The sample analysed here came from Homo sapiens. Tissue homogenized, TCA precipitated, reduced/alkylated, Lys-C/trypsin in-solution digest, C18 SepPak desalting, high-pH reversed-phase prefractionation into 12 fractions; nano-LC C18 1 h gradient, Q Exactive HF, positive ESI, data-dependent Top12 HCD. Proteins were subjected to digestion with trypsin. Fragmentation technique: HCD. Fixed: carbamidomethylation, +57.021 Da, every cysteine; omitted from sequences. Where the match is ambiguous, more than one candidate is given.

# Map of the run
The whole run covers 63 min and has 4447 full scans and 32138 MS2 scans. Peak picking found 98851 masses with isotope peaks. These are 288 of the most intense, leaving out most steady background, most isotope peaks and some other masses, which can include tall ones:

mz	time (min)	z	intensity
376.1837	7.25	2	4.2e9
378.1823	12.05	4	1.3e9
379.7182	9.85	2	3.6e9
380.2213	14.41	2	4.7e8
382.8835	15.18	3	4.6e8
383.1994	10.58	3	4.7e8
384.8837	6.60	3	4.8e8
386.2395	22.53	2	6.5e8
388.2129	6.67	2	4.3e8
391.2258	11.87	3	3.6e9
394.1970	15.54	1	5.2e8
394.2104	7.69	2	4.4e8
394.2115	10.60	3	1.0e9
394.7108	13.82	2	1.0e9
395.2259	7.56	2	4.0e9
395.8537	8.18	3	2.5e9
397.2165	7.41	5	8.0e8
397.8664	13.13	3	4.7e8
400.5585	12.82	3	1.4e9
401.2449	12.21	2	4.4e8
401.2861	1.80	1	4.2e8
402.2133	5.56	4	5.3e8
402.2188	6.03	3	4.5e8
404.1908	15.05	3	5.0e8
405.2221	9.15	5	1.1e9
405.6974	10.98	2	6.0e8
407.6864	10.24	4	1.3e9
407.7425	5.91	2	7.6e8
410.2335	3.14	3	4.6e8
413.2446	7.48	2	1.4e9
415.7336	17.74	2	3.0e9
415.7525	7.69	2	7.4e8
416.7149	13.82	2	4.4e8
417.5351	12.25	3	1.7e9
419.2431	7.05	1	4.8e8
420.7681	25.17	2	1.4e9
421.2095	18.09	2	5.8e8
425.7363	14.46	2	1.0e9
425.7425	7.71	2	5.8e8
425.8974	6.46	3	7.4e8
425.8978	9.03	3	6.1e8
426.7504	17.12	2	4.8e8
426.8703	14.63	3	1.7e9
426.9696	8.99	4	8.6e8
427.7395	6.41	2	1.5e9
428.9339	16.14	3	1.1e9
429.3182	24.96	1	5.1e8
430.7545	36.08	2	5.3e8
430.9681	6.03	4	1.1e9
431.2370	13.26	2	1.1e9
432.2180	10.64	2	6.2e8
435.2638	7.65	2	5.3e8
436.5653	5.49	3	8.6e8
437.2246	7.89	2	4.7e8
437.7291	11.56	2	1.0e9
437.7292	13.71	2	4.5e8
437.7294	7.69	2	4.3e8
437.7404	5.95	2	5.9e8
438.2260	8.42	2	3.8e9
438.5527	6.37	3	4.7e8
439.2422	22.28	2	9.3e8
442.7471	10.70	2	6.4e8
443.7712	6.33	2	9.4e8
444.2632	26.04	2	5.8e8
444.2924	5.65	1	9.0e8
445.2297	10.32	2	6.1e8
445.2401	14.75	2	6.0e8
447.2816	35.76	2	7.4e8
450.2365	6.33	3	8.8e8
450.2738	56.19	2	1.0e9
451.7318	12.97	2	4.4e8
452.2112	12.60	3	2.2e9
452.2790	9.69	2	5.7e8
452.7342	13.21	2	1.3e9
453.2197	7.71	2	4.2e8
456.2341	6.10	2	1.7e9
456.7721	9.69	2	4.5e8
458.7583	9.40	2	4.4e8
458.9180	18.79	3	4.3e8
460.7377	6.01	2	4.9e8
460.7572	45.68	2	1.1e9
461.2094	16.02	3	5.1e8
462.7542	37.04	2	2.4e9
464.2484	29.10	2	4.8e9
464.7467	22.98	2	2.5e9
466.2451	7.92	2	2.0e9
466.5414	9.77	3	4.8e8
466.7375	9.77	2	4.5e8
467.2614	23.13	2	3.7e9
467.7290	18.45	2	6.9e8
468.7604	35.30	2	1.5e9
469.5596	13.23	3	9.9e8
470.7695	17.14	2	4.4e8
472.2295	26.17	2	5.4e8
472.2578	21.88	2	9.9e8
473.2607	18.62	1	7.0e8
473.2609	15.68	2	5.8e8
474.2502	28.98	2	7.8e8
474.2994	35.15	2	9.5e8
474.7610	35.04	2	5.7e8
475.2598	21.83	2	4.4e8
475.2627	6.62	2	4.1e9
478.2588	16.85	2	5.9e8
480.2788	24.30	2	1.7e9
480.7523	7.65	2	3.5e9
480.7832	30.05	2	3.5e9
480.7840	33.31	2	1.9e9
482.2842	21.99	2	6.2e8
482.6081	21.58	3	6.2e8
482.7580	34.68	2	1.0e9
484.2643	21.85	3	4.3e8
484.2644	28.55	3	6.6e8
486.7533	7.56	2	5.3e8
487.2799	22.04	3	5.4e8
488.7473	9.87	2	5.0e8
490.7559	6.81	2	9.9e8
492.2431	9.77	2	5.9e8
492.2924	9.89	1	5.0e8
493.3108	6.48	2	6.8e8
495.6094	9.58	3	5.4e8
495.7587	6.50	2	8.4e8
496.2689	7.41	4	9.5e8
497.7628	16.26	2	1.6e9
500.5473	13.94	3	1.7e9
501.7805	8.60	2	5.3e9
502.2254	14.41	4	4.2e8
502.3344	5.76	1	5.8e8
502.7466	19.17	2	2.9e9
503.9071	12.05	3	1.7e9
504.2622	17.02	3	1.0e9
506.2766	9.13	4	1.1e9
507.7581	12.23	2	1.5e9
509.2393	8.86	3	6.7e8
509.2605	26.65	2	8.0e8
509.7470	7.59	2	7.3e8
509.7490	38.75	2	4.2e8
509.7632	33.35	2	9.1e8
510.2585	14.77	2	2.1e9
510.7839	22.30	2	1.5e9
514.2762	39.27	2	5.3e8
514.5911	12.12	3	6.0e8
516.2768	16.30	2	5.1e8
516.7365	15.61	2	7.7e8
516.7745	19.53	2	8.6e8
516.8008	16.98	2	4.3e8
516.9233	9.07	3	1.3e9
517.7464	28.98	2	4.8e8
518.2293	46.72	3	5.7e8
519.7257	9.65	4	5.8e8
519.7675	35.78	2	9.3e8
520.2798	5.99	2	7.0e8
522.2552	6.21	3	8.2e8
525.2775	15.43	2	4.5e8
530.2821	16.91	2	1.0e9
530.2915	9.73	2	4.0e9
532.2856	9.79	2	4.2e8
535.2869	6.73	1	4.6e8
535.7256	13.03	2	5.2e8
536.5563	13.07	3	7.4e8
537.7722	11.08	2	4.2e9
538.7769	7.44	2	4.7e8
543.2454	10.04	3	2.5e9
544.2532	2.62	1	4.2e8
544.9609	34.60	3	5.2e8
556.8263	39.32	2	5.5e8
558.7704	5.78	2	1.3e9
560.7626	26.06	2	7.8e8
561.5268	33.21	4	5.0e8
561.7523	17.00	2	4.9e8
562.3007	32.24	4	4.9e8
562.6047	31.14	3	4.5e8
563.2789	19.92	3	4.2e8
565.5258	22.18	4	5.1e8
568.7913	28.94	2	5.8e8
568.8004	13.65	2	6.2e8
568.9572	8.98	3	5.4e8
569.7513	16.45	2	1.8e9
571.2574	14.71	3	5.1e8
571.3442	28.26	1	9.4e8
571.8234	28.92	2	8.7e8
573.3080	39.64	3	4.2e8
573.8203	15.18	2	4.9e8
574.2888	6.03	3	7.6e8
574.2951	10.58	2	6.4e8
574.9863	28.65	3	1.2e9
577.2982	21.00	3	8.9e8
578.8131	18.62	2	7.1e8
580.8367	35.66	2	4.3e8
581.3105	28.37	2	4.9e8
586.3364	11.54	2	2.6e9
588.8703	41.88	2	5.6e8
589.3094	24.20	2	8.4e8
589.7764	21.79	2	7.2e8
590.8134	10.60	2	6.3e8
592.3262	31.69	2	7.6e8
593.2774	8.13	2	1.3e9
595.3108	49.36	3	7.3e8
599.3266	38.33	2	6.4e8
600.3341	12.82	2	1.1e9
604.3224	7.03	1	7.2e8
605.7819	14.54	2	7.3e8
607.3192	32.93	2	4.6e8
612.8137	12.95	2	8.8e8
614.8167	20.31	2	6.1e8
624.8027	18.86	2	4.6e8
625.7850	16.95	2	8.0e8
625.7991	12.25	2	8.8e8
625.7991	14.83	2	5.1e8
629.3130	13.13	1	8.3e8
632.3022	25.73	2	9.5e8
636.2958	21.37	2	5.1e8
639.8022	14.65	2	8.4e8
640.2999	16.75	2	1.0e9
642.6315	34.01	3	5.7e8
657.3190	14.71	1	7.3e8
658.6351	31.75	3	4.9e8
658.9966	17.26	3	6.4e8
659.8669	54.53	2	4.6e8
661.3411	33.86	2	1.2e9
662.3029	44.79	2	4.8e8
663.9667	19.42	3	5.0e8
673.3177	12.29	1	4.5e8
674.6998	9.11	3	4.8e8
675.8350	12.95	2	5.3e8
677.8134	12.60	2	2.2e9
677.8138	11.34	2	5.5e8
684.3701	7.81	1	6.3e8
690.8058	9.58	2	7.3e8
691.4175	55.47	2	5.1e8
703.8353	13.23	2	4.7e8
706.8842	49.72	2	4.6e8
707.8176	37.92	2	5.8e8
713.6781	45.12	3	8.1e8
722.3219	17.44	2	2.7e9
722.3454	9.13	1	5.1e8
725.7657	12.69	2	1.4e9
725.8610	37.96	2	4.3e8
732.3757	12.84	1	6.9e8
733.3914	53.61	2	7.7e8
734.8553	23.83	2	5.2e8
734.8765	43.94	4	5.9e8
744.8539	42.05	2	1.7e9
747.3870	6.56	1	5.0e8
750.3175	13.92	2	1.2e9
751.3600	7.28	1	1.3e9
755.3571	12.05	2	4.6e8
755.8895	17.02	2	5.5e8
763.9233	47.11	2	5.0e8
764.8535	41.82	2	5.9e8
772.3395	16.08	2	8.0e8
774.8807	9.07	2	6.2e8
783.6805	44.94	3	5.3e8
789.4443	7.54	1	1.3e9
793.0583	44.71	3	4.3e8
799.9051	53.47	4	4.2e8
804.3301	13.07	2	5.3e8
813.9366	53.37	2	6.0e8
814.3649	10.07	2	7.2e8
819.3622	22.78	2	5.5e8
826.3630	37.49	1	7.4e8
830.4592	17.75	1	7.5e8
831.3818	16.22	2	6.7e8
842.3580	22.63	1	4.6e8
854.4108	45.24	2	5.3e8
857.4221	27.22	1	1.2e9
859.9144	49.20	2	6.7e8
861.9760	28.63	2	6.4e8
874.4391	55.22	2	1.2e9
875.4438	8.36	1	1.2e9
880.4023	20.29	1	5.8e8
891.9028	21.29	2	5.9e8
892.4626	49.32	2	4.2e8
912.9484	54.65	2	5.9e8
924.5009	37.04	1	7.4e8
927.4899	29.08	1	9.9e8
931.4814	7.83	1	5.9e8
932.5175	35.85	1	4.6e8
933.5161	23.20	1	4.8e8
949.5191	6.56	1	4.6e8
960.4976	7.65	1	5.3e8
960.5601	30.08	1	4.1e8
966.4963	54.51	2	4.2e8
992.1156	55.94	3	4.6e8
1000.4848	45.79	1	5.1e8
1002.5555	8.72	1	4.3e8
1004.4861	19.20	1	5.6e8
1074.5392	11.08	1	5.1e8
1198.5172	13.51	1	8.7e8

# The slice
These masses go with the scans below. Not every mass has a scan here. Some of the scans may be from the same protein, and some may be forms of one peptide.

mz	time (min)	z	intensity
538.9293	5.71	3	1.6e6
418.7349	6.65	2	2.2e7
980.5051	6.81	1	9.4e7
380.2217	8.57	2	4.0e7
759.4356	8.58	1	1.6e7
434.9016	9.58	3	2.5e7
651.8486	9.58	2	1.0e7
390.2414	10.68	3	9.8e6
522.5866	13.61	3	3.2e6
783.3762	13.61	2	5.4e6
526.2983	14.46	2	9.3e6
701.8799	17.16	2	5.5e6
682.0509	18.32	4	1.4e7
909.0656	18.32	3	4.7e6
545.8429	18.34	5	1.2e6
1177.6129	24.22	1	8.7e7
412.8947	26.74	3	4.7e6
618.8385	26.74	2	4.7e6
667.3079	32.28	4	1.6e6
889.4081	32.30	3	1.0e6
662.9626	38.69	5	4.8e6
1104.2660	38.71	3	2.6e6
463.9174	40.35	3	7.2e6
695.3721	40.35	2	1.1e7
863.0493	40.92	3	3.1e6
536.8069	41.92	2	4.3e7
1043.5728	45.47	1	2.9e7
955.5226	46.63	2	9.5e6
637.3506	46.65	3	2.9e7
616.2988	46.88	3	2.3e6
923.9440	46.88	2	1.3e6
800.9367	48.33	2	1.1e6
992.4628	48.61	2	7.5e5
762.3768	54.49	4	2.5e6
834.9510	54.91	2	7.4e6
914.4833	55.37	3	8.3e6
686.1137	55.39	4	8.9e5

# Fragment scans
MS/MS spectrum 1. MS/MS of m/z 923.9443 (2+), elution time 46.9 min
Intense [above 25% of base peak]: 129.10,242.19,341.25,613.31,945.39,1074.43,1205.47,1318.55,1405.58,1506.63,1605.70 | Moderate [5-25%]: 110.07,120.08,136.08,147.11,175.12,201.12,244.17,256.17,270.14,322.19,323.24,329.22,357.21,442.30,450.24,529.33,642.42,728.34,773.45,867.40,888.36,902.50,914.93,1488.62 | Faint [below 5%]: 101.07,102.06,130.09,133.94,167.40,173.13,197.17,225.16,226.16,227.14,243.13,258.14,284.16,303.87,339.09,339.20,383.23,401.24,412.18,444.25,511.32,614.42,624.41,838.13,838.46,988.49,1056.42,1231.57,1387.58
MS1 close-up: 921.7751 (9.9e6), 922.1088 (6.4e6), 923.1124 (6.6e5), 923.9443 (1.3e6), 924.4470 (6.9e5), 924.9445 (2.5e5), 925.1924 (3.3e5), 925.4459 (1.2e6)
Fragment annotation:
y1: 175.12
y2: 322.19
y3: 450.24
y4: 613.31
y5: 728.34
y6: 888.36
y7: 945.39
y8: 1074.43
y9: 1205.47
y10: 1318.55
y11: 1405.58
y12: 1506.63
y13: 1605.70
y14++: 867.40
b2: 242.19
b3: 341.25
b4: 442.30
b5: 529.33
b6: 642.42
b7: 773.45
b8: 902.50
y8-H2O: 1056.42
y11-H2O: 1387.58
y12-H2O: 1488.62
b2-NH3: 225.16
b3-H2O: 323.24
b5-H2O: 511.32
b6-H2O: 624.41
a6: 614.42
precursor-H2O++: 914.93
int. VT-CO: 173.13
int. VT: 201.12
int. KVT: 329.22
int. VTSL: 401.24
imm. Q: 101.07
imm. E: 102.06
imm. F: 120.08
imm. Y: 136.08
Top candidate: LKVTSLMEGCDYQFR
Confidence: secure, 99%
Other possibilities: n/a

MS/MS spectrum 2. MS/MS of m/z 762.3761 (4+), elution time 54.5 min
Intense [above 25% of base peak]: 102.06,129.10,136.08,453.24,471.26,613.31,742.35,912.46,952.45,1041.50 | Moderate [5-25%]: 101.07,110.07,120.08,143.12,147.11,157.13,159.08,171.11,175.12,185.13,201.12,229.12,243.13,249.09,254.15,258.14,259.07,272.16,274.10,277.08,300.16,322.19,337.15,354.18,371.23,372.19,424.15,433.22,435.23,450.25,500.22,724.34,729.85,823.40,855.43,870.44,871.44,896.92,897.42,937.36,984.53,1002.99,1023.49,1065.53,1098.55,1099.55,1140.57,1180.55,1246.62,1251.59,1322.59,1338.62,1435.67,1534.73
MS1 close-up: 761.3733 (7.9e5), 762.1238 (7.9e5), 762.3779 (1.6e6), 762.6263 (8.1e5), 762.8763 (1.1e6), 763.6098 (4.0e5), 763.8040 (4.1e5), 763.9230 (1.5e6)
Fragment annotation:
y1: 175.12
y2: 322.19
y3: 450.25
y4: 613.31
y5: 742.35
y6: 855.43
y7: 912.46
y8: 1041.50
y9: 1140.57
b3: 372.19
b4: 471.26
b15++: 896.92
b17++: 1002.99
y3-NH3: 433.22
y5-H2O: 724.34
y8-H2O: 1023.49
b3-H2O: 354.18
b4-H2O: 453.24
b8-H2O: 952.45
a1: 102.06
int. GL-CO: 143.12
int. TG: 159.08
int. GL: 171.11
int. VT: 201.12
int. VE: 229.12
int. LE: 243.13
int. TGL-H2O: 254.15
int. VTG: 258.14
int. TGL: 272.16
int. EGL: 300.16
int. VTGL: 371.23
int. PCLE: 500.22
imm. Q: 101.07
imm. F: 120.08
imm. Y: 136.08
b15++ isotope: 897.42
Top candidate: ENKVPCLECNYKVTGLVEGLEYQFR at M+1
Confidence: secure, 98%
Other possibilities: n/a

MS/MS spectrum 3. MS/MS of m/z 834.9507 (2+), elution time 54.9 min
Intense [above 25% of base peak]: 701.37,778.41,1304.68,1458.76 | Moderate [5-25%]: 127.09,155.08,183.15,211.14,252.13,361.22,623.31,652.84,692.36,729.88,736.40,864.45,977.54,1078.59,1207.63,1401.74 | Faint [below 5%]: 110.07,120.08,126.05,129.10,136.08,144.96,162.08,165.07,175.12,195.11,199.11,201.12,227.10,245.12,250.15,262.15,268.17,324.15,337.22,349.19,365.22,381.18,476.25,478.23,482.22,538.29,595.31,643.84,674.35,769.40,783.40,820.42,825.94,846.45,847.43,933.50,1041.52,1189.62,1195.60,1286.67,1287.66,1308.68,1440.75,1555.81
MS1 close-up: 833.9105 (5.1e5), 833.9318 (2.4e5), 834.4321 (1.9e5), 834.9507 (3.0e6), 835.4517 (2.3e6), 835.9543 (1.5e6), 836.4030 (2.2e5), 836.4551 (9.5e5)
Fragment annotation:
y1: 175.12
y2: 262.15
y3: 361.22
y4: 476.25
y5: 623.31
y6: 736.40
y7: 864.45
y8: 977.54
y9: 1078.59
y10: 1207.63
y11: 1304.68
y11++: 652.84
y12: 1401.74
y12++: 701.37
y13: 1458.76
y13++: 729.88
y14: 1555.81
y14++: 778.41
b2: 211.14
b3: 268.17
b4: 365.22
b7: 692.36
b9: 933.50
b12: 1308.68
y2-NH3: 245.12
y7-H2O: 846.45
y7-NH3: 847.43
y10-H2O: 1189.62
y10-H2O++: 595.31
y11-H2O: 1286.67
y11-NH3: 1287.66
y11-H2O++: 643.84
y13-H2O: 1440.75
y14-H2O++: 769.40
b3-H2O: 250.15
b7-H2O: 674.35
a2: 183.15
a4: 337.22
precursor-H2O++: 825.94
int. PG-CO: 127.09
int. PG: 155.08
int. PP: 195.11
int. PE-CO: 199.11
int. PE: 227.10
int. PGP: 252.13
int. PPE: 324.15
int. PGPP: 349.19
int. GPPE: 381.18
int. PGPPE: 478.23
int. PPETL: 538.29
imm. F: 120.08
Top candidate: IPGPPETLQIFDVSR
Confidence: secure, 99%
Other possibilities: n/a

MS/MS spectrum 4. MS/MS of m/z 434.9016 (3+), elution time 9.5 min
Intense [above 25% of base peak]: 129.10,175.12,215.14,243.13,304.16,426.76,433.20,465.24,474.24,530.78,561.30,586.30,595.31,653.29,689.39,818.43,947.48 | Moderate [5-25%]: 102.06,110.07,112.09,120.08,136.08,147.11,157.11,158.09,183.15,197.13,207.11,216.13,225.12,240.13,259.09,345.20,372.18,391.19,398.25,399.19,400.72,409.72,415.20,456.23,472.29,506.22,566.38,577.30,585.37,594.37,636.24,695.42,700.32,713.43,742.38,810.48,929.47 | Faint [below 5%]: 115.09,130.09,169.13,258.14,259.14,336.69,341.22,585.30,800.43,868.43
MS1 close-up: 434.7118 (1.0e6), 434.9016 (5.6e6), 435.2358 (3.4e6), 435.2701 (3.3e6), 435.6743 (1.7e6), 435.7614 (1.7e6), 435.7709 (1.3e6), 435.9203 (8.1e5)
Fragment annotation:
y1: 175.12
y2: 304.16
y3: 433.20
y4: 561.30
y5: 689.39
y5++: 345.20
y6: 818.43
y6++: 409.72
y7: 947.48
y7++: 474.24
y8++: 530.78
y9++: 595.31
b2: 243.13
y1-H2O: 157.11
y1-NH3: 158.09
y5-NH3++: 336.69
y6-H2O: 800.43
y6-H2O++: 400.72
y7-H2O: 929.47
y7-H2O++: 465.24
y9-H2O++: 586.30
b2-H2O: 225.12
a2: 215.14
int. EK-H2O: 240.13
int. EK: 258.14
int. EE: 259.09
int. EIE: 372.18
imm. E: 102.06
imm. R-NH3: 112.09
Top candidate: LEIEEKKEER
Confidence: secure, 99%
Other possibilities: n/a
Likely interfering peptide: RQLPVTR [z=2] - b3 398.25, y4 472.29, y5 585.37, b5 594.37, b6 695.42, y6 713.43

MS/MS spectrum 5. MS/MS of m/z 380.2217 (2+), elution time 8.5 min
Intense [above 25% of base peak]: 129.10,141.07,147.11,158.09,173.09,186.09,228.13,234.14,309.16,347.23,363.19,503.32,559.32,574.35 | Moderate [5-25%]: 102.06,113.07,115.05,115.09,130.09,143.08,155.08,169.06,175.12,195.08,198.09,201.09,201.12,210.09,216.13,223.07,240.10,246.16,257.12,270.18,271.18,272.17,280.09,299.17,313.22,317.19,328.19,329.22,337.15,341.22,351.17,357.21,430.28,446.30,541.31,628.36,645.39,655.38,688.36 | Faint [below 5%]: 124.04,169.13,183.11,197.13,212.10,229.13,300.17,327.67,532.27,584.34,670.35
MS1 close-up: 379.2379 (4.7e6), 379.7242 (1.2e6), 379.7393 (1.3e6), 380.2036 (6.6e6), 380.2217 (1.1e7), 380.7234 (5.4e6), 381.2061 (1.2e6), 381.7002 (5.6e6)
Fragment annotation:
y1: 147.11
y2: 234.14
y3: 347.23
y4: 446.30
y5: 503.32
y6: 574.35
y7: 645.39
b2: 186.09
b3: 257.12
y1-H2O: 129.10
y1-NH3: 130.09
y2-H2O: 216.13
y3-H2O: 329.22
y7-NH3: 628.36
b2-NH3: 169.06
b3-NH3: 240.10
a2: 158.09
a3: 229.13
int. AA-CO: 115.09
int. AA: 143.08
int. IS-H2O: 183.11
int. IS: 201.12
int. AGV: 228.13
int. GVI: 270.18
int. AAGV: 299.17
int. AGVI: 341.22
int. GVIS: 357.21
Top candidate: NAAGVISK
Confidence: secure, 99%
Other possibilities: n/a

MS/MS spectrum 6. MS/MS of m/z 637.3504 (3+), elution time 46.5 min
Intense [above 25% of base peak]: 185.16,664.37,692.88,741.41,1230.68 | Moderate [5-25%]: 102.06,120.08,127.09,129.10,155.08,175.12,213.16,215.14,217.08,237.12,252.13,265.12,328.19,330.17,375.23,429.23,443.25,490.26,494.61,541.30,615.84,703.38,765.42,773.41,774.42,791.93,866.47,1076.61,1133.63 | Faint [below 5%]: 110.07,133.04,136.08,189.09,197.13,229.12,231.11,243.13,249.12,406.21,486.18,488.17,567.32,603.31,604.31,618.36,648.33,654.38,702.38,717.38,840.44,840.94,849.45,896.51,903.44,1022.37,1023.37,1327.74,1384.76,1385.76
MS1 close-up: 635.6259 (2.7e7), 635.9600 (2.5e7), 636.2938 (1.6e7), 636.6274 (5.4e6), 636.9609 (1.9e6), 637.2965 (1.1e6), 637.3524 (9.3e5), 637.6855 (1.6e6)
Fragment annotation:
y1: 175.12
y3: 375.23
y4: 490.26
y5: 618.36
y6: 765.42
y7: 866.47
y9: 1076.61
y10: 1133.63
y10++: 567.32
y11: 1230.68
y11++: 615.84
y12: 1327.74
y12++: 664.37
y13: 1384.76
y13++: 692.88
y14++: 741.41
y15++: 791.93
y16++: 849.45
b2: 213.16
b3: 328.19
b4: 429.23
y4-NH3++: 237.12
y16-H2O++: 840.44
b14-NH3++: 702.38
a2: 185.16
int. PG-CO: 127.09
int. PG: 155.08
int. DT-CO: 189.09
int. IT-H2O: 197.13
int. IT: 215.14
int. DT: 217.08
int. LD: 229.12
int. TF-H2O: 231.11
int. TF: 249.12
int. PGP: 252.13
int. LDT: 330.17
int. PGPPG: 406.21
imm. F: 120.08
y16-H2O++ isotope: 840.94
y13 isotope: 1385.76
Top candidate: VLDTPGPPGPITFKDVTR
Confidence: secure, 99%
Other possibilities: n/a

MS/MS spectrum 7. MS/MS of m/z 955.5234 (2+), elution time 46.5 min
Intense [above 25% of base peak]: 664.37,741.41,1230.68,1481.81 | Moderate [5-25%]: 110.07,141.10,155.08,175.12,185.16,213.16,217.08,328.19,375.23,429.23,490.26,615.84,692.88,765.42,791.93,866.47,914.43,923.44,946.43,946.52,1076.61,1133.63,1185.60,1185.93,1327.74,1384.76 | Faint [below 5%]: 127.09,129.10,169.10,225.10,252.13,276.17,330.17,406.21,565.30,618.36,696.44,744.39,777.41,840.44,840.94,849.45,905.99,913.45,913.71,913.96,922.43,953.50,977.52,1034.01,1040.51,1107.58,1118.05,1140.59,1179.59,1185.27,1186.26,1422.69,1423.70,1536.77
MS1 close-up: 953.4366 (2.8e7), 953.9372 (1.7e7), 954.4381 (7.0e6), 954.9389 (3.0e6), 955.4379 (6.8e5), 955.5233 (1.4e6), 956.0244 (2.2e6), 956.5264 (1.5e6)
The same neutral mass as scan 6, at another charge and at about the same time. The peaks in common include that scan's y11++, y12, y12++, y13, y13++, y14++, y15++ and y16++.
Fragment annotation:
y1: 175.12
y2: 276.17
y3: 375.23
y4: 490.26
y5: 618.36
y6: 765.42
y7: 866.47
y9: 1076.61
y10: 1133.63
y11: 1230.68
y11++: 615.84
y12: 1327.74
y12++: 664.37
y13: 1384.76
y13++: 692.88
y14: 1481.81
y14++: 741.41
y15++: 791.93
y16++: 849.45
y17++: 905.99
b2: 213.16
b3: 328.19
b4: 429.23
b8: 777.41
y16-H2O++: 840.44
b6-H2O: 565.30
a2: 185.16
precursor-H2O++: 946.52
int. PG-CO: 127.09
int. PG: 155.08
int. DT: 217.08
int. PGP: 252.13
int. LDT: 330.17
int. PGPPG: 406.21
y16-H2O++ isotope: 840.94
Top candidate: VLDTPGPPGPITFKDVTR
Confidence: secure, 99%
Other possibilities: n/a

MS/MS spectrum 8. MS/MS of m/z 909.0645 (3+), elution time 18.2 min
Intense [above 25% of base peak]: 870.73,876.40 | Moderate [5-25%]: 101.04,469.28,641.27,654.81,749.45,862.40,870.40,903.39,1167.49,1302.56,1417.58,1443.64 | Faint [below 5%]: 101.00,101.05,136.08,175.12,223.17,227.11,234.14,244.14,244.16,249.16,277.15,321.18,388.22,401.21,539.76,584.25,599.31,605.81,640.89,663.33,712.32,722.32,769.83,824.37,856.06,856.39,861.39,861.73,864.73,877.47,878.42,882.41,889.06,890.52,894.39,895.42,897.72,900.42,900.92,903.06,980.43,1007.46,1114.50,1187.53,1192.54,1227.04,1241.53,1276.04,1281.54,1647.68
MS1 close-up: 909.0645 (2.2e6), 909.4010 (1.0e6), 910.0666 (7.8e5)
Fragment annotation:
y1: 175.12
y3: 401.21
y5: 599.31
y8++: 539.76
y10++: 654.81
y11++: 712.32
y12++: 769.83
y20++: 1241.53
b2: 244.14
b8: 895.42
b10: 1187.53
b11: 1302.56
b12: 1417.58
b14: 1647.68
b16++: 980.43
b21++: 1276.04
y10-H3PO4++: 605.81
y11-H3PO4++: 663.33
y20-H3PO4++: 1192.54
b2-NH3: 227.11
b21-H3PO4++: 1227.04
precursor-H3PO4+++: 876.40
precursor-H2O+++: 903.06
precursor-NH3+++: 903.39
imm. Y: 136.08
Top candidate: SRPQPAEEYEDDTERRS(ph)PTPER
Confidence: probable, 85%
Other possibilities: another sequence or form, outside chance, 15%

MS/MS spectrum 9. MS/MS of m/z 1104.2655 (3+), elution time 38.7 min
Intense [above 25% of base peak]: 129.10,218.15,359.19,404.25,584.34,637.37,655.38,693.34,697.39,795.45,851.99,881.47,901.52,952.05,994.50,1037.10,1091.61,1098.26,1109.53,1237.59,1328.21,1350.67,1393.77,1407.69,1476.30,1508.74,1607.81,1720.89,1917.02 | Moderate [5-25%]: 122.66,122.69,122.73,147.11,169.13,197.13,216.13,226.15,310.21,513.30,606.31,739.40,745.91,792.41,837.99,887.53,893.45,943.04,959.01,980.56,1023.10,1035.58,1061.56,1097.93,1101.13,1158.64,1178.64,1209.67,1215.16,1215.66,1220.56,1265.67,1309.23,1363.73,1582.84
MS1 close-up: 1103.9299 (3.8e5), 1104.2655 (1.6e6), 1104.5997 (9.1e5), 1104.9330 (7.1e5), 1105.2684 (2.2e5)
Fragment annotation:
y1: 147.11
y2: 218.15
y4: 404.25
y6: 606.31
y7: 693.34
y8: 792.41
y9: 893.45
y10: 994.50
y11: 1109.53
y12: 1237.59
y13: 1350.67
y14: 1407.69
y15: 1508.74
y16: 1607.81
y17: 1720.89
y19: 1917.02
y19++: 959.01
y24++: 1215.16
y26++: 1328.21
y27++: 1363.73
y29++: 1476.30
b3: 359.19
b5: 584.34
b6: 655.38
b8: 881.47
b10: 1091.61
b11: 1178.64
b12: 1265.67
b13: 1393.77
b13++: 697.39
b14++: 745.91
b15++: 795.45
b16++: 851.99
b17++: 901.52
b18++: 952.05
b19++: 980.56
b20++: 1037.10
b21++: 1101.13
b22++: 1158.64
b25++: 1309.23
y1-H2O: 129.10
y12-NH3: 1220.56
y31-NH3++: 1582.84
b6-H2O: 637.37
b18-H2O++: 943.04
precursor-H2O+++: 1097.93
precursor-NH3+++: 1098.26
int. PV-CO: 169.13
int. PV: 197.13
int. SK: 216.13
int. PK: 226.15
int. PVI: 310.21
int. PISSK: 513.30
y24++ isotope: 1215.66
Top candidate: KTEPKAPEPISSKPVIVTGLQDTTVSSDSVAK at M+1
Confidence: secure, 99%
Other possibilities: n/a

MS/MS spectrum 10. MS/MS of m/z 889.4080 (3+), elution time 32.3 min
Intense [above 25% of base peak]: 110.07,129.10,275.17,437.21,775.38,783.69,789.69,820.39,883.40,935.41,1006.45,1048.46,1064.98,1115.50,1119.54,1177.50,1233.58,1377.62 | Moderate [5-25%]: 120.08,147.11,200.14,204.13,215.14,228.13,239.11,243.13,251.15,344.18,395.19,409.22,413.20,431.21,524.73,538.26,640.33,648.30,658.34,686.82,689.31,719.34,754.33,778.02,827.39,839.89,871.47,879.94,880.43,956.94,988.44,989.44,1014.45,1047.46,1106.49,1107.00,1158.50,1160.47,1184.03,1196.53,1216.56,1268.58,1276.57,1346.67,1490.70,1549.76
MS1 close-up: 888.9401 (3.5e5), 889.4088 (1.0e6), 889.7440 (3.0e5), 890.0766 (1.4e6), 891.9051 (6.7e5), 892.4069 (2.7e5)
Fragment annotation:
y1: 147.11
y2: 204.13
y3: 275.17
y9: 1048.46
y9++: 524.73
y10: 1177.50
y11: 1276.57
y12: 1377.62
y12++: 689.31
y13: 1490.70
y15++: 839.89
y17++: 956.94
y18++: 1014.45
y19++: 1064.98
y20++: 1115.50
y21++: 1184.03
y21+++: 789.69
y22+++: 827.39
b4: 437.21
b5: 538.26
b7: 754.33
b9: 988.44
b21++: 1196.53
y1-H2O: 129.10
y10-NH3: 1160.47
y20-H2O++: 1106.49
y20-NH3++: 1107.00
b11-H2O: 1158.50
b13-H2O++: 686.82
a4: 409.22
precursor-H2O+++: 883.40
int. TL: 215.14
int. HT: 239.11
int. IH: 251.15
imm. H: 110.07
imm. F: 120.08
b9 isotope: 989.44
Top candidate: ADIHTTDSFSTLTVENCNRNDAGK
Confidence: secure, 99%
Other possibilities: n/a

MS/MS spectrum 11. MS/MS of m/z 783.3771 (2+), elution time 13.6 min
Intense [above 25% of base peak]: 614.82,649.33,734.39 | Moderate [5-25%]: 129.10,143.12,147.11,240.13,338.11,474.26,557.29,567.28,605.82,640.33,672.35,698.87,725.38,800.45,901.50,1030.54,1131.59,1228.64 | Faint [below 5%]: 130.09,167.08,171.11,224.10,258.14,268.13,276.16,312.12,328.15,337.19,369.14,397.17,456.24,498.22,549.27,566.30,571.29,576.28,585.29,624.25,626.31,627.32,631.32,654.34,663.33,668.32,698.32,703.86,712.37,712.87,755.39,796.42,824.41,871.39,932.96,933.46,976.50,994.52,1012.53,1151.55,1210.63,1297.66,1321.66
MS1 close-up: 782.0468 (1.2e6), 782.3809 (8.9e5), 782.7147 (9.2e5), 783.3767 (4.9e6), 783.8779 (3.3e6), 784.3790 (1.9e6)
Fragment annotation:
y1: 147.11
y2: 276.16
y4: 474.26
y6: 672.35
y7: 800.45
y8: 901.50
y9: 1030.54
y10: 1131.59
y10++: 566.30
y11: 1228.64
y11++: 614.82
y12++: 698.32
b2: 171.11
b3: 338.11
y1-H2O: 129.10
y1-NH3: 130.09
y2-H2O: 258.14
y4-H2O: 456.24
y5-H2O: 557.29
y6-H2O: 654.34
y9-H2O: 1012.53
y11-H2O: 1210.63
y11-H2O++: 605.82
y12-H3PO4: 1297.66
y12-H3PO4++: 649.33
y13-H3PO4++: 698.87
b3-H3PO4: 240.13
b4-H3PO4: 337.19
b6-H3PO4: 567.28
b7-H3PO4: 668.32
b8-H3PO4: 796.42
b10-H3PO4: 994.52
b13-H3PO4: 1321.66
a2: 143.12
precursor-H3PO4++: 734.39
int. PTE: 328.15
Top candidate: AVS(ph)PTETKPTPTEK
Confidence: secure, 99%
Other possibilities: n/a

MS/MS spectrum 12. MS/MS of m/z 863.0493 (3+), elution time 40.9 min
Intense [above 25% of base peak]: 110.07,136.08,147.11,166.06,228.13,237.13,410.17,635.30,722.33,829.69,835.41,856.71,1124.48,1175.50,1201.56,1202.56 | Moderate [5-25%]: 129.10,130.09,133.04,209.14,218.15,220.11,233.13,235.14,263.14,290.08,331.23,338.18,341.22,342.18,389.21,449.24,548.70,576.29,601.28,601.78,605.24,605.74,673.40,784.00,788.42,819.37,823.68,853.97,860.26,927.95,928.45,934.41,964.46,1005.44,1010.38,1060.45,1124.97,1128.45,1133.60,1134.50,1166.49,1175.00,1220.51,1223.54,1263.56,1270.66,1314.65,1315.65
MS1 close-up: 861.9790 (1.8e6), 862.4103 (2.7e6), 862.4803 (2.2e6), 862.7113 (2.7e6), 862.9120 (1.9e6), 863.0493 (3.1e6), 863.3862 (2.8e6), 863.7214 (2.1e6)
Fragment annotation:
y1: 147.11
y5: 449.24
y7: 635.30
y8: 722.33
y9: 835.41
y10: 964.46
y11: 1124.48
b2: 228.13
b3: 342.18
y1-H2O: 129.10
y1-NH3: 130.09
imm. C(cam): 133.04
imm. Y: 136.08
Top candidate: INNLTESDQGEYVCEISGEGGTSK
Confidence: probable, 90%
Other possibilities: n/a
Likely interfering peptide: YVM(ox)LPVADQDQCIR [z=2] - b2 263.14, b3 410.17, y4 576.29, y6 819.37, y7 934.41, y8 1005.44, y10 1201.56, y11 1314.65

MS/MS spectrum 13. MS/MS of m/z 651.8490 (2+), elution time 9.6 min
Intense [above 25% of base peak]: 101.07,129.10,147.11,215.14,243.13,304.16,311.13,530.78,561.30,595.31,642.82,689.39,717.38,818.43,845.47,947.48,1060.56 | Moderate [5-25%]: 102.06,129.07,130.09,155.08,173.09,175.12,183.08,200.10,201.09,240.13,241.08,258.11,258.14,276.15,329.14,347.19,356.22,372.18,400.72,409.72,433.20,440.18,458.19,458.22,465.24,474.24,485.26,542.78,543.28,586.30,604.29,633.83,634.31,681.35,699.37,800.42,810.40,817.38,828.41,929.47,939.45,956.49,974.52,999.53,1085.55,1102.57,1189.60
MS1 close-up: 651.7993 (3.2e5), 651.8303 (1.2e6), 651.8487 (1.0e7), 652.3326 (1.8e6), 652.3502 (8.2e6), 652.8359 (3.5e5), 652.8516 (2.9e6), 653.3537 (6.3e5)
Same neutral mass as scan 4, in a different charge state and at about the same time. Recurring here: that scan's y4, y5, y6, y6++, y7, y7++, y8++ and y9++.
Fragment annotation:
y1: 175.12
y2: 304.16
y3: 433.20
y4: 561.30
y5: 689.39
y6: 818.43
y6++: 409.72
y7: 947.48
y7++: 474.24
y8: 1060.56
y8++: 530.78
y9: 1189.60
y9++: 595.31
b2: 243.13
b3: 356.22
b4: 485.26
b8: 999.53
y6-H2O: 800.42
y6-H2O++: 400.72
y7-H2O: 929.47
y7-H2O++: 465.24
y9-H2O++: 586.30
a2: 215.14
int. EK-H2O: 240.13
int. EK: 258.14
int. EIE: 372.18
imm. E: 102.06
Top candidate: LEIEEKKEER
Confidence: secure, 99%
Other possibilities: n/a
Likely interfering peptide: EAQEKLEQAEK [z=2] - y1 147.11, b2 201.09, y2 276.15, b3 329.14, y3 347.19, b4 458.19, y5 604.29, b6 699.37, y6 717.38, b7 828.41, y7 845.47, y8 974.52, y9 1102.57

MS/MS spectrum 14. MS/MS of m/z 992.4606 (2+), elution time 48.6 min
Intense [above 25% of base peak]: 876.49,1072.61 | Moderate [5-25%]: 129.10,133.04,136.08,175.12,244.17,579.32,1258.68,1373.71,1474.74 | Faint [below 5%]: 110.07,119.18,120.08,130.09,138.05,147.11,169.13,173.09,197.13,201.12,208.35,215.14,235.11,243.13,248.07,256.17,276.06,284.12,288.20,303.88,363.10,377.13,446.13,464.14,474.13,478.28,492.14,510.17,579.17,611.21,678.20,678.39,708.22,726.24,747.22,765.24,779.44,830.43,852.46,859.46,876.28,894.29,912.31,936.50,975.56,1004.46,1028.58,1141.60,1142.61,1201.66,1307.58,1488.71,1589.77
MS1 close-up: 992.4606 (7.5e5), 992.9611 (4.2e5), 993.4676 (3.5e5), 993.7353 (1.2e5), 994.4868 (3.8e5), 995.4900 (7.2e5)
Fragment annotation:
y1: 175.12
y2: 288.20
y3: 478.28
y4: 579.32
y5: 678.39
y6: 779.44
y7: 876.49
y8: 975.56
y9: 1072.61
y10: 1201.66
y11: 1258.68
y12: 1373.71
y13: 1474.74
y14: 1589.77
b2: 235.11
b4: 510.17
b5: 611.21
b6: 726.24
b8: 912.31
y7-NH3: 859.46
b3-H2O: 377.13
b6-H2O: 708.22
b8-H2O: 894.29
int. PV-CO: 169.13
int. PV: 197.13
int. TV: 201.12
int. SC: 248.07
int. CD: 276.06
int. GEP: 284.12
int. SCD: 363.10
int. SCDT: 464.14
int. CDTD: 492.14
imm. F: 120.08
imm. C(cam): 133.04
Top candidate: FSCDTDGEPVPTVTW(kyn)LR
Confidence: probable, 90%
Other possibilities: n/a

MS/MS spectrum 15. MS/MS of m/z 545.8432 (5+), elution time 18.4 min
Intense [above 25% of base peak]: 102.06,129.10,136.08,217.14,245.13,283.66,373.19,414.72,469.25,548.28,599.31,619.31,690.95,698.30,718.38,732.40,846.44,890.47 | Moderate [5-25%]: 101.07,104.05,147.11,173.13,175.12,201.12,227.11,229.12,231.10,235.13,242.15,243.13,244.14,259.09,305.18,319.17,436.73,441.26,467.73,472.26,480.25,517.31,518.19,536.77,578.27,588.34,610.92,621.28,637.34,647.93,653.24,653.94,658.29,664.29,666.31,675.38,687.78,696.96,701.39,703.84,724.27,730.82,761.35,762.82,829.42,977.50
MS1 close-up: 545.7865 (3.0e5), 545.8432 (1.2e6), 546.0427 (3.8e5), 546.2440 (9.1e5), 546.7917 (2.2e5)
The same neutral mass as scan 8, at another charge and at about the same time. A modification may sit on another residue here, which would move the fragments between the two sites. Recurring here: scan 8's b2, y1 and y5.
Fragment annotation:
y1: 175.12
y5: 599.31
y14+++: 610.92
y15+++: 653.94
y16+++: 696.96
b2: 244.14
b4: 469.25
b4++: 235.13
b5++: 283.66
b6: 637.34
b6++: 319.17
b2-NH3: 227.11
a4: 441.26
imm. Q: 101.07
imm. E: 102.06
imm. Y: 136.08
Top candidate: SRPQPAEEY(ph)EDDTERRSPTPER
Confidence: uncertain, 55%
Other possibilities: SRPQPAEEYEDDTERRS(ph)PTPER, outside chance, 25%; another sequence or form, outside chance, 20%
The peaks do not settle the modification site.

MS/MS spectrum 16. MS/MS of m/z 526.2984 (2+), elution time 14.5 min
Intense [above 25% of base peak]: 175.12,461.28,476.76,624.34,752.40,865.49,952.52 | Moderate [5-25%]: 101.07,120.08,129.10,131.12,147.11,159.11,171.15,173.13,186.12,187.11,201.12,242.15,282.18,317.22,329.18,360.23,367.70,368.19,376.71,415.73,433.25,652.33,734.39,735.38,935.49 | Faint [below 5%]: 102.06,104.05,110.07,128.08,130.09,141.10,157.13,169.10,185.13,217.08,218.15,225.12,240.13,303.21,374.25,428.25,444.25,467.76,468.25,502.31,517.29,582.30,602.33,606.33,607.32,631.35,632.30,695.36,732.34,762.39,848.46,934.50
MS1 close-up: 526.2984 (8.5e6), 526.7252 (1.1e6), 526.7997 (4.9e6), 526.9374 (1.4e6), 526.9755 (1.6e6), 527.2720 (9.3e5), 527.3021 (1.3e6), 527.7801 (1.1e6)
Fragment annotation:
y1: 175.12
y2: 303.21
y3: 360.23
y4: 461.28
y5: 624.34
y6: 752.40
y6++: 376.71
y7: 865.49
y7++: 433.25
y8: 952.52
y8++: 476.76
b2: 187.11
b4: 428.25
y4-NH3: 444.25
y5-H2O: 606.33
y5-NH3: 607.32
y6-H2O: 734.39
y6-NH3: 735.38
y6-H2O++: 367.70
y6-NH3++: 368.19
y7-NH3: 848.46
y8-H2O: 934.50
y8-NH3: 935.49
y8-H2O++: 467.76
y8-NH3++: 468.25
b2-H2O: 169.10
b3-H2O: 282.18
a2: 159.11
precursor-H2O++: 517.29
int. SL-CO: 173.13
int. GK: 186.12
int. SL: 201.12
int. LQ: 242.15
int. SLQ: 329.18
imm. Q: 101.07
Top candidate: VSLQYTGKR
Confidence: secure, 99%
Other possibilities: n/a

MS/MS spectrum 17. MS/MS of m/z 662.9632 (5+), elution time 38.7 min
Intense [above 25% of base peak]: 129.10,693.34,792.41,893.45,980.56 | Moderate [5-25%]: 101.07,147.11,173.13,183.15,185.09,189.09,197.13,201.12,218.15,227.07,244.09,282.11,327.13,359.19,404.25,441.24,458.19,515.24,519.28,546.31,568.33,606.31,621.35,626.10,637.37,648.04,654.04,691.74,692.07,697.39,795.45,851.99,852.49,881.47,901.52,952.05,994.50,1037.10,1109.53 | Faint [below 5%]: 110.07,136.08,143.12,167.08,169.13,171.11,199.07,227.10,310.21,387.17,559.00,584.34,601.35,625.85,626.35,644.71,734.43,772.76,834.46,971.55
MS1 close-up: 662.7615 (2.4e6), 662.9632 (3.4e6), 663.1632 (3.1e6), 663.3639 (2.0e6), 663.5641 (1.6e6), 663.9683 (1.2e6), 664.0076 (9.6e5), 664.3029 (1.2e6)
Fragment annotation:
y1: 147.11
y2: 218.15
y4: 404.25
y5: 519.28
y6: 606.31
y7: 693.34
y8: 792.41
y9: 893.45
y10: 994.50
y11: 1109.53
b3: 359.19
b5: 584.34
b8: 881.47
b8++: 441.24
b10++: 546.31
b13++: 697.39
b15++: 795.45
b16++: 851.99
b16+++: 568.33
b17++: 901.52
b17+++: 601.35
b18++: 952.05
b19++: 980.56
b19+++: 654.04
b20++: 1037.10
b20+++: 691.74
b21+++: 734.43
b22+++: 772.76
y1-H2O: 129.10
y2-NH3: 201.12
b6-H2O: 637.37
b19-H2O++: 971.55
int. GL-CO: 143.12
int. PV-CO: 169.13
int. GL: 171.11
int. PV: 197.13
int. EP: 227.10
int. QD: 244.09
int. PVI: 310.21
imm. Q: 101.07
b20+++ isotope: 692.07
b16++ isotope: 852.49
Top candidate: KTEPKAPEPISSKPVIVTGLQDTTVSSDSVAK at M+1
Confidence: secure, 99%
Other possibilities: n/a

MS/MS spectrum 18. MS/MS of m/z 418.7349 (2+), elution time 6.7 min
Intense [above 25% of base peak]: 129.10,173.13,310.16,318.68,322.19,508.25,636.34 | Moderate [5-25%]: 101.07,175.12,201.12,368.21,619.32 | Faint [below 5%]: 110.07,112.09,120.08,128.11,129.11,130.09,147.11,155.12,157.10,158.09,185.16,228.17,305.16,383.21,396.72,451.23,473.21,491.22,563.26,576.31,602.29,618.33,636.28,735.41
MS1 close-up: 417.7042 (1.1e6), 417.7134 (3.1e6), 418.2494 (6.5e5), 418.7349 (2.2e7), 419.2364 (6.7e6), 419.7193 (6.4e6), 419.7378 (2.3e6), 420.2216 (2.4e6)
Fragment annotation:
y1: 175.12
y2: 322.19
y3: 451.23
y4: 508.25
y5: 636.34
y5++: 318.68
y6: 735.41
y6++: 368.21
b2: 201.12
y1-NH3: 158.09
y2-NH3: 305.16
y4-NH3: 491.22
y5-H2O: 618.33
y5-NH3: 619.32
y5-NH3++: 310.16
a2: 173.13
int. VK: 228.17
imm. R-NH3: 112.09
imm. F: 120.08
Top candidate: TVKGEFR
Confidence: secure, 99%
Other possibilities: n/a

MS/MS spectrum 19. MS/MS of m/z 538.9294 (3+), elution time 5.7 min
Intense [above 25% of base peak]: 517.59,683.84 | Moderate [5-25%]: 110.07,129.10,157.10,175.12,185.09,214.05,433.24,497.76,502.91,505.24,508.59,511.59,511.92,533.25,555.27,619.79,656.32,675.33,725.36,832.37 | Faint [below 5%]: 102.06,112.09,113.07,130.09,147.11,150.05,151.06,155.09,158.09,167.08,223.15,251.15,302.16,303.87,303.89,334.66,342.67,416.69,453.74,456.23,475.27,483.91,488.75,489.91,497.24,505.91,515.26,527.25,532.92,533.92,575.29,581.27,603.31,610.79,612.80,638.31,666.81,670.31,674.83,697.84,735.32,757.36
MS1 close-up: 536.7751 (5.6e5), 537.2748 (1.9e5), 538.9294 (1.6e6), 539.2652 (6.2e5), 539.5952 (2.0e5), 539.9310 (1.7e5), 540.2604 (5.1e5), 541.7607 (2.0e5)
Fragment annotation:
y1: 175.12
y5: 575.29
y6: 735.32
y7: 832.37
y7++: 416.69
y10++: 612.80
y11++: 656.32
y12+++: 489.91
b5++: 342.67
b11++: 670.31
y1-NH3: 158.09
y12-H2O++: 725.36
precursor-CH4SO+++: 517.59
precursor-H2O+++: 532.92
precursor-NH3+++: 533.25
imm. H: 110.07
imm. R-NH3: 112.09
Top candidate: M(ox)RSHRVPCGQNTR
Confidence: probable, 90%
Other possibilities: n/a

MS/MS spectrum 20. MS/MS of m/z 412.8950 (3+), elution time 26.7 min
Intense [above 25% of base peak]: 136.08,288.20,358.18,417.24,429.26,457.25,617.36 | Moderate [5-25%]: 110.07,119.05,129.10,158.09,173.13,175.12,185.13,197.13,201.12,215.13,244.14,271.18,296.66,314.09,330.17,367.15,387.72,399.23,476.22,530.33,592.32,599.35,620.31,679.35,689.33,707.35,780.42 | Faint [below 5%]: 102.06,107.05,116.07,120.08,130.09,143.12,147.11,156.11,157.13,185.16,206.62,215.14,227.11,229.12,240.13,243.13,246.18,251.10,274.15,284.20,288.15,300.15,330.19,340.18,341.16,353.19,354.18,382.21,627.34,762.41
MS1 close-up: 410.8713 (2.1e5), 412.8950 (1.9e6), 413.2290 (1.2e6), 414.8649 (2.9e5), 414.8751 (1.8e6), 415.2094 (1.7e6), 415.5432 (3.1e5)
Fragment annotation:
y1: 175.12
y2: 288.20
y3: 417.24
y4: 530.33
y5: 617.36
y6: 780.42
b2: 244.14
b3: 358.18
b4: 457.25
b5: 620.31
b6: 707.35
b6++: 354.18
y1-NH3: 158.09
y2-NH3: 271.18
y3-H2O: 399.23
y5-H2O: 599.35
y6-H2O: 762.41
b2-NH3: 227.11
b3-NH3: 341.16
b6-H2O: 689.33
a3: 330.19
a4: 429.26
a5: 592.32
a6: 679.35
int. SL-CO: 173.13
int. SL: 201.12
int. LE: 243.13
int. YS: 251.10
int. SLE: 330.17
imm. E: 102.06
imm. Y: 136.08
Top candidate: SRNVYSLEIR
Confidence: secure, 99%
Other possibilities: n/a

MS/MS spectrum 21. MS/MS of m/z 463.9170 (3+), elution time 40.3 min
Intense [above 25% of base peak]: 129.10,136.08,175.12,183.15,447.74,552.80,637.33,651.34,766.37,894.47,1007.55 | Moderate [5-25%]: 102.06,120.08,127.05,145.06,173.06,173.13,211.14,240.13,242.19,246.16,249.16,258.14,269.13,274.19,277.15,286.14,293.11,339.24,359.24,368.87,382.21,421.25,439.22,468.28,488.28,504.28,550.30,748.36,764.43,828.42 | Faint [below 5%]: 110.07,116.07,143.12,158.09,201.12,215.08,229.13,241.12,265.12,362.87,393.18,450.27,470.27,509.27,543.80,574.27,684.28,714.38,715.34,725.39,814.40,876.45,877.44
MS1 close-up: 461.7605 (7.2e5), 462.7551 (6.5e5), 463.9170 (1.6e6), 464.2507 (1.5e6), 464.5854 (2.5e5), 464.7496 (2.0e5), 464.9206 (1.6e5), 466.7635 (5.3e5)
Fragment annotation:
y1: 175.12
y2: 274.19
y3: 421.25
y4: 550.30
y5: 637.33
y6: 766.37
y7: 894.47
y7++: 447.74
y8: 1007.55
y8++: 504.28
y9++: 552.80
y9+++: 368.87
b2: 173.06
b3: 286.14
y1-NH3: 158.09
y6-H2O: 748.36
y7-H2O: 876.45
y7-NH3: 877.44
y7-NH3++: 439.22
y9-H2O++: 543.80
a2: 145.06
a3: 258.14
int. LP-CO: 183.15
int. LP: 211.14
int. LK: 242.19
int. PLK: 339.24
int. PLKE: 468.28
imm. E: 102.06
imm. F: 120.08
Top candidate: DGLPLKESEFVR
Confidence: secure, 99%
Other possibilities: n/a

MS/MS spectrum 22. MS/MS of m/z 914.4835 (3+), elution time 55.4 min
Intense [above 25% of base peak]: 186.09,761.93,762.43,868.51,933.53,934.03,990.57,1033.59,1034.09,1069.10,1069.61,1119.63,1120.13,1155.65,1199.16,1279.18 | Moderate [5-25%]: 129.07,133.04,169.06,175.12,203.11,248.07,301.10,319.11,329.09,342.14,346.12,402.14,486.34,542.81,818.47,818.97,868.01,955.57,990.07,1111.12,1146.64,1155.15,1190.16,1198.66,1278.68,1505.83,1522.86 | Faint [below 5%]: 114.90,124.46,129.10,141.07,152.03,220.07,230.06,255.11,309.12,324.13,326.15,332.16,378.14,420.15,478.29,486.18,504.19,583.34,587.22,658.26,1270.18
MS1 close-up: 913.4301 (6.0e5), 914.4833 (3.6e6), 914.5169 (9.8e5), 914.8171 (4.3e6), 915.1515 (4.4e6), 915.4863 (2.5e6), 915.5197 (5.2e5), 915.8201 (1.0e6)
Fragment annotation:
y1: 175.12
y4: 486.34
y8: 955.57
y8++: 478.29
y9++: 542.81
y13: 1522.86
y13++: 761.93
y14++: 818.47
y15++: 868.01
y16++: 933.53
y17++: 990.07
y18++: 1033.59
y19++: 1069.10
y20++: 1119.63
y21++: 1155.15
y22++: 1198.66
y23++: 1278.68
b2: 186.09
b3: 346.12
b5: 504.19
y13-NH3: 1505.83
y20-NH3++: 1111.12
y21-NH3++: 1146.64
y22-NH3++: 1190.16
b2-NH3: 169.06
b3-NH3: 329.09
b5-H2O: 486.18
b6-H2O: 587.22
b7-H2O: 658.26
int. CSA-H2O: 301.10
int. CSA: 319.11
int. SLM: 332.16
int. CSAT: 420.15
imm. C(cam): 133.04
y13++ isotope: 762.43
y14++ isotope: 818.97
y15++ isotope: 868.51
y16++ isotope: 934.03
y17++ isotope: 990.57
y18++ isotope: 1034.09
y19++ isotope: 1069.61
Top candidate: GQCSATASLMVLPLVEEPSREVVLR
Confidence: secure, 99%
Other possibilities: n/a

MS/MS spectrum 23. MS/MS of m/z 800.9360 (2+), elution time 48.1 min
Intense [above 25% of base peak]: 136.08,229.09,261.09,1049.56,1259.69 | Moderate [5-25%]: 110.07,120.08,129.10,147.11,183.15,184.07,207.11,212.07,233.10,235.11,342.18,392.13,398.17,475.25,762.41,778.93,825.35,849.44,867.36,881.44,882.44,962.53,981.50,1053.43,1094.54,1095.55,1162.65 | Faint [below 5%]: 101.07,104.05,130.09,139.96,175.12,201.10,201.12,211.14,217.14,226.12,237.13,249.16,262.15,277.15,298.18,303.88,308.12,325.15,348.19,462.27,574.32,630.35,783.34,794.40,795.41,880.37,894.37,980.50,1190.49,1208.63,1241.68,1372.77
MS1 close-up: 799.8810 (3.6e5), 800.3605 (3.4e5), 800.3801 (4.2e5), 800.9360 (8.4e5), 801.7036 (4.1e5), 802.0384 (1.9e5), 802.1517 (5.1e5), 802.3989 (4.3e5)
Fragment annotation:
y1: 175.12
y2: 262.15
y4: 462.27
y7: 762.41
y8: 849.44
y9: 962.53
y10: 1049.56
y11: 1162.65
y12: 1259.69
y12++: 630.35
y13: 1372.77
b2: 229.09
b3: 342.18
y12-H2O: 1241.68
b2-NH3: 212.07
b3-NH3: 325.15
b12-H2O: 1208.63
a2: 201.10
int. LP-CO: 183.15
int. IS: 201.12
int. LP: 211.14
int. PIS: 298.18
Top candidate: NNLPISISSNVSISR
Confidence: secure, 99%
Other possibilities: n/a
Likely interfering peptide: MEMINVSGYVAQEK [z=2] - y1 147.11, b2 261.09, b3 392.13, y4 475.25, y5 574.32, y7 794.40, y9 980.50, y10 1094.54

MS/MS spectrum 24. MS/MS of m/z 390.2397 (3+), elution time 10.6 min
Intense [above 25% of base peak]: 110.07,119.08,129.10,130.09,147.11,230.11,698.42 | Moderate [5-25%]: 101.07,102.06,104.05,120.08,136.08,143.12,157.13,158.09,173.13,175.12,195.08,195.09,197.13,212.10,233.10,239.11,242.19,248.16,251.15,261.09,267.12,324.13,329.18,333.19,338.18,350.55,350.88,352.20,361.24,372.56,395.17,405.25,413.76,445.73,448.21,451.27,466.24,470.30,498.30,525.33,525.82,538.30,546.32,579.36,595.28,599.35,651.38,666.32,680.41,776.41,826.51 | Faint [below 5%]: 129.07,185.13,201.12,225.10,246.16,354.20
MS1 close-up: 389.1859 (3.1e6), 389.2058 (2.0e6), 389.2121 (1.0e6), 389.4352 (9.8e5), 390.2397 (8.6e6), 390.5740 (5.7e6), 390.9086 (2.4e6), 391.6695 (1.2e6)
Fragment annotation:
y1: 147.11
y2: 248.16
y3: 361.24
y4: 498.30
y5: 599.35
y6: 698.42
y7: 826.51
y7++: 413.76
y8++: 470.30
b2: 230.11
y1-H2O: 129.10
y1-NH3: 130.09
y6-H2O: 680.41
y7-NH3++: 405.25
y9-H2O++: 525.33
y9-NH3++: 525.82
b2-H2O: 212.10
int. VTH: 338.18
int. THL: 352.20
int. VTHL: 451.27
imm. Q: 101.07
imm. H: 110.07
Top candidate: TQIKVTHLTK
Confidence: secure, 99%
Other possibilities: n/a

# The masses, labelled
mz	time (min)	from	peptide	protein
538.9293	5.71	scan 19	M(ox)RSHRVPCGQNTR	TTN
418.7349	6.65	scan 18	TVKGEFR	TTN
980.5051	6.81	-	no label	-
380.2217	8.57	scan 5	NAAGVISK	TTN
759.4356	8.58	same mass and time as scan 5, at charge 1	NAAGVISK	TTN
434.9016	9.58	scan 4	LEIEEKKEER	TTN
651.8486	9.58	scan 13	LEIEEKKEER	TTN
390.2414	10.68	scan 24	TQIKVTHLTK	TTN
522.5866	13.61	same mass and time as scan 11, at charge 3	AVS(ph)PTETKPTPTEK	TTN
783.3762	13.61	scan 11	AVS(ph)PTETKPTPTEK	TTN
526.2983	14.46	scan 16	VSLQYTGKR	TTN
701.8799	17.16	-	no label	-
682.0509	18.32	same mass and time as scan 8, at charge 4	SRPQPAEEYEDDTERRS(ph)PTPER	TTN
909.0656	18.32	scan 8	SRPQPAEEYEDDTERRS(ph)PTPER	TTN
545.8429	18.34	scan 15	SRPQPAEEY(ph)EDDTERRSPTPER (uncertain)	TTN, if the peptide is right
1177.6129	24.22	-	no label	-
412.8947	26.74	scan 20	SRNVYSLEIR	TTN
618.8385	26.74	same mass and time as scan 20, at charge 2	SRNVYSLEIR	TTN
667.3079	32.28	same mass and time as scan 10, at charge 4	ADIHTTDSFSTLTVENCNRNDAGK	TTN
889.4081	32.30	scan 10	ADIHTTDSFSTLTVENCNRNDAGK	TTN
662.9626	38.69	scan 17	KTEPKAPEPISSKPVIVTGLQDTTVSSDSVAK at M+1	TTN
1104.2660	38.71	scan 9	KTEPKAPEPISSKPVIVTGLQDTTVSSDSVAK at M+1	TTN
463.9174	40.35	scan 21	DGLPLKESEFVR	TTN
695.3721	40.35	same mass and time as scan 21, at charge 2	DGLPLKESEFVR	TTN
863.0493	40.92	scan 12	INNLTESDQGEYVCEISGEGGTSK	TTN
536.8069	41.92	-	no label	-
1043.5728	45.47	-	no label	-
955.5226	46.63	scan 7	VLDTPGPPGPITFKDVTR	TTN
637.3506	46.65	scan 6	VLDTPGPPGPITFKDVTR	TTN
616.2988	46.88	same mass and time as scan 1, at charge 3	LKVTSLMEGCDYQFR	TTN
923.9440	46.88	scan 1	LKVTSLMEGCDYQFR	TTN
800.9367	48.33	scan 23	NNLPISISSNVSISR	TTN
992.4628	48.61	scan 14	FSCDTDGEPVPTVTW(kyn)LR	TTN
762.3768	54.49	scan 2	ENKVPCLECNYKVTGLVEGLEYQFR at M+1	TTN
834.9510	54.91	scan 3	IPGPPETLQIFDVSR	TTN
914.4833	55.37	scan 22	GQCSATASLMVLPLVEEPSREVVLR	TTN
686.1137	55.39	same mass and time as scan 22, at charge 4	GQCSATASLMVLPLVEEPSREVVLR	TTN

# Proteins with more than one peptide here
- Scans 1, 2, 3, 4, 5, 6, 7, 8, 9, 10, 11, 12, 13, 14, 16, 17, 18, 19, 20, 21, 22, 23 and 24: 20 peptides of Titin (TTN, Q8WZ42). These scans cover residues 28527-28538, 29329-29352, 29372-29389, 29725-29734, 29817-29841, 29947-29954, 30021-30029, 30227-30241, 30858-30872, 32877-32893, 33219-33240, 33307-33319, 33507-33523, 33622-33635, 33705-33728, 33766-33797, 34097-34121 and 34140-34164 of its 34350 residues. Scan 15 may belong here too.